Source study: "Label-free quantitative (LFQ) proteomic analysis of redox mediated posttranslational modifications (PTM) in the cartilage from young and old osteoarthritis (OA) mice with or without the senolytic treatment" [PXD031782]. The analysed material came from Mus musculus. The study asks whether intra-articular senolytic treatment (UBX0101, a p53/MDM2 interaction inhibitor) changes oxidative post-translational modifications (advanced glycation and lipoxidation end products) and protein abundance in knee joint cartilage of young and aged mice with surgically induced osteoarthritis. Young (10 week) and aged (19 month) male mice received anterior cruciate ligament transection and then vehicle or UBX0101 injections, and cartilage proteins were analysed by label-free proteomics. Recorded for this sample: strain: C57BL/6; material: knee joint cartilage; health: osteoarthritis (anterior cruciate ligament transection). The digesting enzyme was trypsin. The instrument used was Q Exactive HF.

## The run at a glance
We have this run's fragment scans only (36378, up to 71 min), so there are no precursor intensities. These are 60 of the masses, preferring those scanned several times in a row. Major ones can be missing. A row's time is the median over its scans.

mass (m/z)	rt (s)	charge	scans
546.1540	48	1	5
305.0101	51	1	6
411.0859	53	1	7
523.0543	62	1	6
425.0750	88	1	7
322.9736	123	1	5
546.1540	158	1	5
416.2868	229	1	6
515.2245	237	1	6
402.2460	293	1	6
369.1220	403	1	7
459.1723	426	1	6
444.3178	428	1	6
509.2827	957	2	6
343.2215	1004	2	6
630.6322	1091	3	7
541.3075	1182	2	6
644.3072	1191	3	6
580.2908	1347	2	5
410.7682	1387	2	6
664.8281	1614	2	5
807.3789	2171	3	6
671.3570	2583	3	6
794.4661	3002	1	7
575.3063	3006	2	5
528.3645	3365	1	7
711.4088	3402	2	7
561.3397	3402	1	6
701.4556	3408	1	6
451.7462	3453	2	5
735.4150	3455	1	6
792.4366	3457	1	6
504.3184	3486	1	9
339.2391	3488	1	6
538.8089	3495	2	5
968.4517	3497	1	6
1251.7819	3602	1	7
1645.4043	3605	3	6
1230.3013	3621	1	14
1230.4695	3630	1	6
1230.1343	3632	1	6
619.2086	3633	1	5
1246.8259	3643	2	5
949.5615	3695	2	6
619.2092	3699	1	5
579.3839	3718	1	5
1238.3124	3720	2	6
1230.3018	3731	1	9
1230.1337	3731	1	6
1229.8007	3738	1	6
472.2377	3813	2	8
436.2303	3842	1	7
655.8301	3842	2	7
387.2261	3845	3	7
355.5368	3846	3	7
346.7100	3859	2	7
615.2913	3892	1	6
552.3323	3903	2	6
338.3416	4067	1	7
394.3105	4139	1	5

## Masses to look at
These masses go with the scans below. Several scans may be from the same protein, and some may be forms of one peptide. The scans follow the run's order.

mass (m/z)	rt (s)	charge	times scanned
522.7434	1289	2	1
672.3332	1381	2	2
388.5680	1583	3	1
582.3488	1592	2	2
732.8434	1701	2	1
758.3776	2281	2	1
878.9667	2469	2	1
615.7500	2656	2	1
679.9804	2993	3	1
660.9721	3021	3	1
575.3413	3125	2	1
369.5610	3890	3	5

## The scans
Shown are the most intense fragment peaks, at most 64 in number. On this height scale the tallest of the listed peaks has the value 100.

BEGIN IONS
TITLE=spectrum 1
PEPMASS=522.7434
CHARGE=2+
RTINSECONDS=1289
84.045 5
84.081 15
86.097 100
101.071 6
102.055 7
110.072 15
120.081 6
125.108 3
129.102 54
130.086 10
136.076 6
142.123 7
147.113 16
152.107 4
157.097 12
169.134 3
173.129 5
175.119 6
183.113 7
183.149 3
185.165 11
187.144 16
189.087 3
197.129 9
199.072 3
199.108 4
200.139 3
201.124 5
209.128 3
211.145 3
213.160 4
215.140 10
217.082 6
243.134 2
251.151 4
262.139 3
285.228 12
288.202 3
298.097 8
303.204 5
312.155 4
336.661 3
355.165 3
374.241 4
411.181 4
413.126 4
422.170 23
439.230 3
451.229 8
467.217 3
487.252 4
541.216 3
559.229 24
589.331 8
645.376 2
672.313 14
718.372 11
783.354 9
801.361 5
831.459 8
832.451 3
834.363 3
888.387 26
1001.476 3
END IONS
Putative peptide: (+43.01)-LSELHC(+57.02)DK
Probability: 0.90
Protein: Hemoglobin subunit beta-1 (Hbb-b1, P02088) (or a close relative)
Explained peaks:
84.045 → imm E-H2O
84.081 → imm K-NH3
86.097 → imm L/I
102.055 → imm E
110.072 → imm H
129.102 → a1
130.086 → y1-NH3
147.113 → y1
157.097 → b1
189.087 → SE-CO internal
199.072 → SE-H2O internal
215.140 → EL-CO internal
217.082 → SE internal
243.134 → EL internal
251.151 → LH internal
262.139 → y2
298.097 → HC(+57.02) internal
336.661 → y5++
355.165 → b3-H2O
411.181 → LHC(+57.02) internal
413.126 → HC(+57.02)D internal
422.170 → y3
541.216 → y4-H2O
559.229 → y4
672.313 → y5
801.361 → y6
888.387 → y7

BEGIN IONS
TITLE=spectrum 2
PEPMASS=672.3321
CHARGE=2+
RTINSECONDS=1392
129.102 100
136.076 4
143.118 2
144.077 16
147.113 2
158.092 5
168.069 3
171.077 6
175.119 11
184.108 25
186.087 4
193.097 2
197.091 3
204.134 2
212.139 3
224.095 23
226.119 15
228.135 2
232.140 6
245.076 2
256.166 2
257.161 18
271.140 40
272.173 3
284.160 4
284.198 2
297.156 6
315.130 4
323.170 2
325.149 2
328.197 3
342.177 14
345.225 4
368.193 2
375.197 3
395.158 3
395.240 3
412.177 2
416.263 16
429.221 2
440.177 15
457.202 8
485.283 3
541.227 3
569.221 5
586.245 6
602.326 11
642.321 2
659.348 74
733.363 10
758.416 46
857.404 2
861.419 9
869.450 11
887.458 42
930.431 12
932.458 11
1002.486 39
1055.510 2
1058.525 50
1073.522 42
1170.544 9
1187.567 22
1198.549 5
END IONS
Putative peptide: (+57.02)-VNADEVGGEALGR
Probability: 0.70
Protein: a variant or close relative of Hemoglobin subunit beta-1 (Hbb-b1, P02088), if the peptide is right
Explained peaks:
129.102 → a1
158.092 → y1-NH3
175.119 → y1
186.087 → NA internal
232.140 → y2
245.076 → DE internal
271.140 → b2
315.130 → GGEA internal
325.149 → b3-NH3
328.197 → y3-NH3
342.177 → b3
345.225 → y3
416.263 → y4
440.177 → b4-NH3
457.202 → b4
569.221 → b5-NH3
586.245 → b5
602.326 → y6
642.321 → y7-NH3
659.348 → y7
758.416 → y8
869.450 → y9-H2O
887.458 → y9
1002.486 → y10
1055.510 → y11-H2O
1073.522 → y11
1170.544 → y12-NH3
1187.567 → y12

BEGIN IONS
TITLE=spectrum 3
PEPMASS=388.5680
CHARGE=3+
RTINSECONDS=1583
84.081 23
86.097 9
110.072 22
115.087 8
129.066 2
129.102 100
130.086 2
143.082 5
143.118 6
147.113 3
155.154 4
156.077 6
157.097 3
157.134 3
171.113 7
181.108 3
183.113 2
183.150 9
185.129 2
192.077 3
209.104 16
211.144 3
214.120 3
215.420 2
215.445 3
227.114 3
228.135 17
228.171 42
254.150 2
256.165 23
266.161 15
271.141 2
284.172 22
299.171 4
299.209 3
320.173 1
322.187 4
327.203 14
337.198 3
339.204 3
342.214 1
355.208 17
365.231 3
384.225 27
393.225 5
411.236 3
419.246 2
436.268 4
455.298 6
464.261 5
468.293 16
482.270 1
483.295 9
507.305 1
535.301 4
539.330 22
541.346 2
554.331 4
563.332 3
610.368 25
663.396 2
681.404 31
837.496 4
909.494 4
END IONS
Putative peptide: (+57.02)-VVAGVAAALAHK
Probability: 0.90
Protein: a variant or close relative of Hemoglobin subunit beta-1 (Hbb-b1, P02088)
Explained peaks:
84.081 → imm K-NH3
86.097 → imm L/I
110.072 → imm H
115.087 → AA-CO internal
129.066 → AG internal
129.102 → a1
130.086 → y1-NH3
143.082 → AA internal
143.118 → VA-CO internal
147.113 → y1
157.097 → b1
157.134 → AL-CO internal
171.113 → VA internal
181.108 → AH-CO internal
185.129 → AL internal
209.104 → AH internal
214.120 → AAA internal
228.135 → VAG internal
228.171 → a2
256.165 → b2
266.161 → y2-H2O
284.172 → y2
299.171 → AGVA internal
299.209 → a3
322.187 → LAH internal
327.203 → b3
337.198 → y3-H2O
355.208 → y3
384.225 → b4
393.225 → ALAH internal
455.298 → a5
468.293 → y4
483.295 → b5
539.330 → y5
554.331 → b6
610.368 → y6
681.404 → y7
837.496 → y9

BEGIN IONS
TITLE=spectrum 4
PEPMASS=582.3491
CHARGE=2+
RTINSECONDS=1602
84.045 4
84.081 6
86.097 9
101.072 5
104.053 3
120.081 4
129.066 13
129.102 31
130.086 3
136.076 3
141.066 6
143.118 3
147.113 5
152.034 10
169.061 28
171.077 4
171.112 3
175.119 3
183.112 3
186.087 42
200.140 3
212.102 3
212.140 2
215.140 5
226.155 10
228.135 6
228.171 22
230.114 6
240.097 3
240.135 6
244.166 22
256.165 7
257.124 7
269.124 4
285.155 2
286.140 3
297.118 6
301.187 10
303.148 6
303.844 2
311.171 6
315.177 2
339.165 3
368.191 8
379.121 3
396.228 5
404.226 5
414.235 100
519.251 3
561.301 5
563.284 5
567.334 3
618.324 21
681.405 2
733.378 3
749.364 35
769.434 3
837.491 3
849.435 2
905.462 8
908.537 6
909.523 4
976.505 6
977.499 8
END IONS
Putative peptide: (+57.02)-VVAGVAAALAHK
Probability: 0.35
Protein: a variant or close relative of Hemoglobin subunit beta-1 (Hbb-b1, P02088), if the peptide is right
Explained peaks:
84.081 → imm K-NH3
86.097 → imm L/I
129.102 → a1
130.086 → y1-NH3
147.113 → y1
228.171 → a2
256.165 → b2
681.405 → y7
837.491 → y9
908.537 → y10

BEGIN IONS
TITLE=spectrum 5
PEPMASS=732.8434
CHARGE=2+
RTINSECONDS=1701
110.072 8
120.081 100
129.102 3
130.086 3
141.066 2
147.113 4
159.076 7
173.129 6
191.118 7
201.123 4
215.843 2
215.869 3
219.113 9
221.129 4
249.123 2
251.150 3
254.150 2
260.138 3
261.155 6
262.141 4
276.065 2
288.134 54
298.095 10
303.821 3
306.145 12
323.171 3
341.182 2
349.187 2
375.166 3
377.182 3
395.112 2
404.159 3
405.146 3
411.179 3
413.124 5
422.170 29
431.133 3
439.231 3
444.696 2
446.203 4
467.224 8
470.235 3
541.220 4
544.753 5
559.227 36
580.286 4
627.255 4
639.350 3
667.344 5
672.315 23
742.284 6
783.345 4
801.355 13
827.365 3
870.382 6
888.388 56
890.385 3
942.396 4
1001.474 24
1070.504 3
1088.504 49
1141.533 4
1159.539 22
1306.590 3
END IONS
Against scan 1, this peptide measures about 420.20 Da heavier. The peaks in common include scan 1's y1, y2, y3, y4, y5, y6 and y7.
Putative peptide: GTFASLSELHC(+57.02)DK
Probability: 0.99
Protein: Hemoglobin subunit beta-1 (Hbb-b1, P02088) (or a close relative)
Explained peaks:
110.072 → imm H
120.081 → imm F
129.102 → y1-H2O
130.086 → y1-NH3
141.066 → b2-H2O
147.113 → y1
159.076 → b2
173.129 → SL-CO internal
191.118 → FA-CO internal
201.123 → SL internal
219.113 → FA internal
221.129 → TF-CO internal
249.123 → TF internal
251.150 → LH internal
262.141 → y2
276.065 → C(+57.02)D internal
288.134 → b3-H2O
298.095 → HC(+57.02) internal
306.145 → b3
349.187 → a4
377.182 → b4
404.159 → y3-H2O
405.146 → y3-NH3
411.179 → LHC(+57.02) internal
413.124 → HC(+57.02)D internal
422.170 → y3
444.696 → y7++
446.203 → b5-H2O
467.224 → SELH internal
541.220 → y4-H2O
544.753 → y9++
559.227 → y4
672.315 → y5
783.345 → y6-H2O
801.355 → y6
870.382 → y7-H2O
888.388 → y7
1001.474 → y8
1088.504 → y9
1141.533 → y10-H2O
1159.539 → y10

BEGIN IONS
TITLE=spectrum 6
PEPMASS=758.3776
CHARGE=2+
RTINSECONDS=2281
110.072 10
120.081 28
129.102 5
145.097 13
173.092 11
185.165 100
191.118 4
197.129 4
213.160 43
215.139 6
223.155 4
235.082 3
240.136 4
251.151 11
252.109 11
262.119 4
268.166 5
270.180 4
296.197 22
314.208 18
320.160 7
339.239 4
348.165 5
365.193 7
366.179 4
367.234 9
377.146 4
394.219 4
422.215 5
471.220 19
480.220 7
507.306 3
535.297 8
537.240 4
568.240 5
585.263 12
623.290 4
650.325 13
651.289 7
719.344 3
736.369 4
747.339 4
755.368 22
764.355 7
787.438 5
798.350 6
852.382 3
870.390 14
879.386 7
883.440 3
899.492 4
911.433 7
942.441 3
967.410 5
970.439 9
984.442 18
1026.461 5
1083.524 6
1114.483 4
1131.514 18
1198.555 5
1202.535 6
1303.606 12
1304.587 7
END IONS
Putative peptide: VITAFNDGLNHLDS
Probability: 0.99
Protein: Hemoglobin subunit beta-1 (Hbb-b1, P02088) (or a close relative)
Explained peaks:
110.072 → imm H
120.081 → imm F
145.097 → TA-CO internal
173.092 → TA internal
185.165 → a2
197.129 → IT-H2O internal
213.160 → b2
215.139 → IT internal
223.155 → HL-CO internal
251.151 → HL internal
252.109 → NH internal
262.119 → FN internal
296.197 → b3-H2O
314.208 → b3
320.160 → TAF internal
365.193 → LNH internal
366.179 → HLD internal
367.234 → b4-H2O
377.146 → FND internal
422.215 → GLNH internal
471.220 → y4
480.220 → NHLD internal
568.240 → y5-NH3
585.263 → y5
755.368 → y7
852.382 → y8-H2O
870.390 → y8
967.410 → y9-NH3
984.442 → y9
1114.483 → y10-NH3
1131.514 → y10
1202.535 → y11
1303.606 → y12

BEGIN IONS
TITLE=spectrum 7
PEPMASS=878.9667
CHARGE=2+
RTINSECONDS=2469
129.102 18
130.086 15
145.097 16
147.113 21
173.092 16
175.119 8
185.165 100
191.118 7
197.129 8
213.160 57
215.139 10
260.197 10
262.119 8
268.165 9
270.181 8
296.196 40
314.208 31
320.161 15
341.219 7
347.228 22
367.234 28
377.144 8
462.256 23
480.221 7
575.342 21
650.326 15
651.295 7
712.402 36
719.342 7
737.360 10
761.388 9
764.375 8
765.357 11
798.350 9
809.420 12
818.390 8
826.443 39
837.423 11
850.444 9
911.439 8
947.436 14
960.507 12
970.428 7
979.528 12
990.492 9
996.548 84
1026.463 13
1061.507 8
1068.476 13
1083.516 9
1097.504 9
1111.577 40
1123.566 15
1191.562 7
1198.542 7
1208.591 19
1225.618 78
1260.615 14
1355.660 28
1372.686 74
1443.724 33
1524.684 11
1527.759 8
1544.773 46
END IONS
Relative to scan 6, this peptide measures about 241.18 Da heavier. Recurring here: scan 6's b2 and b3. Shifted by that mass: scan 6's y4 to 712.402 (y6 here), y5 to 826.443 (y7 here), y7 to 996.548 (y9 here), y8 to 1111.577 (y10 here), y9 to 1225.618 (y11 here).
Putative peptide: VITAFNDGLNHLDSLK
Probability: 0.99
Protein: Hemoglobin subunit beta-1 (Hbb-b1, P02088) (or a close relative)
Explained peaks:
129.102 → y1-H2O
130.086 → y1-NH3
145.097 → TA-CO internal
147.113 → y1
173.092 → TA internal
185.165 → a2
197.129 → IT-H2O internal
213.160 → b2
215.139 → IT internal
260.197 → y2
262.119 → FN internal
296.196 → b3-H2O
314.208 → b3
320.161 → TAF internal
347.228 → y3
367.234 → b4-H2O
377.144 → FND internal
462.256 → y4
480.221 → NHLD internal
575.342 → y5
712.402 → y6
761.388 → b7
764.375 → y14-NH3++
809.420 → y7-NH3
826.443 → y7
979.528 → y9-NH3
996.548 → y9
1111.577 → y10
1208.591 → y11-NH3
1225.618 → y11
1355.660 → y12-NH3
1372.686 → y12
1443.724 → y13
1544.773 → y14

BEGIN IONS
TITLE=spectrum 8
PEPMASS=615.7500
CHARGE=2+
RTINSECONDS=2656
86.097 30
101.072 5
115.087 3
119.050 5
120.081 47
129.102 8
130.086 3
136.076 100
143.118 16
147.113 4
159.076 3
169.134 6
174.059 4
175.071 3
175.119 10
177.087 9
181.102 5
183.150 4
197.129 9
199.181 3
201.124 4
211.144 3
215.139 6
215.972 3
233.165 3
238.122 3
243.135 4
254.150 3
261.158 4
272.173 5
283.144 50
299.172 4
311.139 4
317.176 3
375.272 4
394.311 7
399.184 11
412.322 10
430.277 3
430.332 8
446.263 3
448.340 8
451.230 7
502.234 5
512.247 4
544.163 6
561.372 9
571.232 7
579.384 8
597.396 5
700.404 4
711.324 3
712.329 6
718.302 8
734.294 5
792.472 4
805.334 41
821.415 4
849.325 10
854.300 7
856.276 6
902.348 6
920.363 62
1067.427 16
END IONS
Putative peptide: YFDSFGDLSSA, carrying a sodium ion in place of a proton (+21.982 Da) at an undetermined site
Probability: 0.90
Protein: Hemoglobin subunit beta-1 (Hbb-b1, P02088) (or a close relative)
Explained peaks:
86.097 → imm L/I
120.081 → imm F
136.076 → imm Y
159.076 → y2-H2O
175.071 → SS internal
177.087 → y2
201.124 → LS internal
283.144 → a2
311.139 → b2
571.232 → y6
718.302 → y7
805.334 → y8
854.300 → b7
902.348 → y9-H2O
920.363 → y9
1067.427 → y10

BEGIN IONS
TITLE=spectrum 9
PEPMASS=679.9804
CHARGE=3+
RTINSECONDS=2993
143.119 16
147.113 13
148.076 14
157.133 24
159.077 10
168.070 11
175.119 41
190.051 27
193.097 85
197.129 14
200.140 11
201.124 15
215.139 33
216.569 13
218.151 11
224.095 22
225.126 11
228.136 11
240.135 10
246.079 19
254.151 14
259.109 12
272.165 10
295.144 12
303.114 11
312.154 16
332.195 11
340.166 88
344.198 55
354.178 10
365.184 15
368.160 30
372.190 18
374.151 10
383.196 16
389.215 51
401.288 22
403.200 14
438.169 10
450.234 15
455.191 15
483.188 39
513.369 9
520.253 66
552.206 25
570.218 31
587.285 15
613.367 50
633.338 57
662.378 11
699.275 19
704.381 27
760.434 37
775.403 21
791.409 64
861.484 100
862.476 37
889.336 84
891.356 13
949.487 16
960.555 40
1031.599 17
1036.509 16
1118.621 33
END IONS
Putative peptide: (+57.02)-YFDSFGDLSSASAIMGNAK
Probability: 0.75
Protein: Hemoglobin subunit beta-1 (Hbb-b1, P02088) (or a close relative), if the peptide is right
Explained peaks:
147.113 → y1
159.077 → SA internal
193.097 → a1
200.140 → y2-H2O
201.124 → y2-NH3
218.151 → y2
303.114 → MGN internal
332.195 → y3
340.166 → a2
368.160 → b2
372.190 → y4-NH3
374.151 → MGNA internal
389.215 → y4
403.200 → SAIM internal
455.191 → a3
483.188 → b3
520.253 → y5
552.206 → b4-H2O
570.218 → b4
633.338 → y6
699.275 → b5-H2O
704.381 → y7
791.409 → y8
889.336 → b7
949.487 → y10
1036.509 → y11

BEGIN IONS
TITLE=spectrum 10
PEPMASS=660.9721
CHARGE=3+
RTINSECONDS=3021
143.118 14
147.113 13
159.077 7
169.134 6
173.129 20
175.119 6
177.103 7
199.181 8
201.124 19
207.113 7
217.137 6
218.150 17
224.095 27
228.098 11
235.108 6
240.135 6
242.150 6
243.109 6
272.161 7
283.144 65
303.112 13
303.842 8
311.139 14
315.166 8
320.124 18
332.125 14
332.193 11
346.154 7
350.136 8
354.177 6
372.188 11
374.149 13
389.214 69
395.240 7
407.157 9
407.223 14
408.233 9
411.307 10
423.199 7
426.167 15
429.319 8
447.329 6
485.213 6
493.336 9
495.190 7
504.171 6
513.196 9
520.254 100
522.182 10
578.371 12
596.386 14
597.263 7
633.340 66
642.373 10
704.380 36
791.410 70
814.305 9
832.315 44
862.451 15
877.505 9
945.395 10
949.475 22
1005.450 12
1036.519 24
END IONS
Putative peptide: YFDSFGDLSSASAIMGNAK
Probability: 0.99
Protein: Hemoglobin subunit beta-1 (Hbb-b1, P02088) (or a close relative)
Explained peaks:
147.113 → y1
159.077 → SA internal
201.124 → y2-NH3
207.113 → SF-CO internal
218.150 → y2
235.108 → SF internal
243.109 → GNA internal
272.161 → SAI internal
283.144 → a2
303.112 → MGN internal
311.139 → b2
315.166 → y3-NH3
320.124 → FGD internal
332.125 → FDS-H2O internal
332.193 → y3
350.136 → FDS internal
372.188 → y4-NH3
374.149 → MGNA internal
389.214 → y4
407.157 → DSFG internal
426.167 → b3
495.190 → b4-H2O
513.196 → b4
520.254 → y5
633.340 → y6
704.380 → y7
791.410 → y8
814.305 → b7-H2O
832.315 → b7
862.451 → y9
945.395 → b8
949.475 → y10
1036.519 → y11

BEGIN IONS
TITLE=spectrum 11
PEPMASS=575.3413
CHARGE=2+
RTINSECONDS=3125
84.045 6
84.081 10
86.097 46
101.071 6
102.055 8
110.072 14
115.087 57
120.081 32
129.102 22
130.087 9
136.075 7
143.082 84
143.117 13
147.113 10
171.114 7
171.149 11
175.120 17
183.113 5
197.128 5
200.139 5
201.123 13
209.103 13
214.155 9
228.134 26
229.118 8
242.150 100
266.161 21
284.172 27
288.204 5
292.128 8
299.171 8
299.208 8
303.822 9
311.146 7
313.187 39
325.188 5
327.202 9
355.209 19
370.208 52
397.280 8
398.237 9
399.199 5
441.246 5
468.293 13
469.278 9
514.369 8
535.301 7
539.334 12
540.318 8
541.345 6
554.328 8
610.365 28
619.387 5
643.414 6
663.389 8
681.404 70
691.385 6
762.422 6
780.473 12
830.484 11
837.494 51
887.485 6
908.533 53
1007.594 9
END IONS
Compared with scan 3, this peptide measures about 14.01 Da lighter. Recurring here: scan 3's y1, y2, y3, y4, y5, y6, y7 and y9. Shifted by that mass: that scan's b1 to 143.082, b2 to 242.150, b3 to 313.187, b4 to 370.208, b5 to 469.278.
Putative peptide: (+43.01)-VVAGVAAALAHK
Probability: 0.90
Protein: a variant or close relative of Hemoglobin subunit beta-1 (Hbb-b1, P02088)
Explained peaks:
84.081 → imm K-NH3
86.097 → imm L/I
110.072 → imm H
115.087 → a1
129.102 → y1-H2O
130.087 → y1-NH3
143.082 → b1
143.117 → VA-CO internal
147.113 → y1
171.114 → VA internal
209.103 → AH internal
214.155 → a2
228.134 → VAG internal
242.150 → b2
266.161 → y2-H2O
284.172 → y2
299.171 → AGVA internal
313.187 → b3
327.202 → VAGV internal
355.209 → y3
370.208 → b4
468.293 → y4
469.278 → b5
539.334 → y5
540.318 → b6
610.365 → y6
681.404 → y7
780.473 → y8
837.494 → y9
908.533 → y10
1007.594 → y11

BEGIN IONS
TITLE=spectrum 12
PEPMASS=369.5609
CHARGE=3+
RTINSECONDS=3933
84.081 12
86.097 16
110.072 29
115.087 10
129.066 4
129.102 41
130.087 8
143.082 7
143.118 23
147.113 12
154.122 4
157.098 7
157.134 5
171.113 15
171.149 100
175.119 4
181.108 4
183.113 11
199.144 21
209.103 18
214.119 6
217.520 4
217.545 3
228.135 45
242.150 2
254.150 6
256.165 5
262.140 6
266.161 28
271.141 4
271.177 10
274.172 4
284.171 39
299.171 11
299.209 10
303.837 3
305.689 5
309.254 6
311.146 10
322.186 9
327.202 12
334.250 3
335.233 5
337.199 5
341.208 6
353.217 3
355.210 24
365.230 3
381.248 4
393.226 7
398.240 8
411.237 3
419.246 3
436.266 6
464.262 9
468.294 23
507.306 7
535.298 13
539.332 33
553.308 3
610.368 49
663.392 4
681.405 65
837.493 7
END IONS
Relative to scan 3, the neutral mass is about 57.02 Da lighter. Shared peaks include that scan's y1, y2, y3, y4, y5, y6, y7 and y9. Shifted by that mass: that scan's b2 to 199.144, b4 to 327.202.
Putative peptide: VVAGVAAALAHK
Probability: 0.99
Protein: a variant or close relative of Hemoglobin subunit beta-1 (Hbb-b1, P02088)
Explained peaks:
84.081 → imm K-NH3
86.097 → imm L/I
110.072 → imm H
115.087 → AA-CO internal
129.066 → AG internal
129.102 → y1-H2O
130.087 → y1-NH3
143.082 → AA internal
143.118 → VA-CO internal
147.113 → y1
157.098 → GV internal
171.113 → VA internal
171.149 → a2
181.108 → AH-CO internal
199.144 → b2
209.103 → AH internal
214.119 → AAA internal
228.135 → VAG internal
242.150 → VAA internal
256.165 → AAL internal
266.161 → y2-H2O
284.171 → y2
299.171 → AGVA internal
299.209 → a4
305.689 → y6++
322.186 → LAH internal
327.202 → b4
337.199 → y3-H2O
341.208 → y7++
355.210 → y3
393.226 → ALAH internal
419.246 → y9++
468.294 → y4
539.332 → y5
610.368 → y6
681.405 → y7
837.493 → y9

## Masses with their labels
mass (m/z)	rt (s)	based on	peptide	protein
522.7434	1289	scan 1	(+43.01)-LSELHC(+57.02)DK	Hbb-b1 (or a close relative)
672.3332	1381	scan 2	(+57.02)-VNADEVGGEALGR (uncertain)	a variant or close relative of Hbb-b1, if the peptide is right
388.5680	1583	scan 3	(+57.02)-VVAGVAAALAHK	a variant or close relative of Hbb-b1
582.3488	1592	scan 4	(+57.02)-VVAGVAAALAHK (only a guess)	a variant or close relative of Hbb-b1, if the peptide is right
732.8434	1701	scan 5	GTFASLSELHC(+57.02)DK	Hbb-b1 (or a close relative)
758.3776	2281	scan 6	VITAFNDGLNHLDS	Hbb-b1 (or a close relative)
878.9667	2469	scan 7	VITAFNDGLNHLDSLK	Hbb-b1 (or a close relative)
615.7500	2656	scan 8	YFDSFGDLSSA plus a sodium ion in place of a proton (+21.982 Da), site not determined	Hbb-b1 (or a close relative)
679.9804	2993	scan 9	(+57.02)-YFDSFGDLSSASAIMGNAK (uncertain)	Hbb-b1 (or a close relative), if the peptide is right
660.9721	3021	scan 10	YFDSFGDLSSASAIMGNAK	Hbb-b1 (or a close relative)
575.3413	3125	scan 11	(+43.01)-VVAGVAAALAHK	a variant or close relative of Hbb-b1
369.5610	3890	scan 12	VVAGVAAALAHK	a variant or close relative of Hbb-b1

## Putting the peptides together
- Scans 1, 3, 5, 6, 7, 8, 10, 11 and 12: 7 peptides of Hemoglobin subunit beta-1 (Hbb-b1, P02088) or of its close relatives. Scans 2, 4 and 9 may belong here too.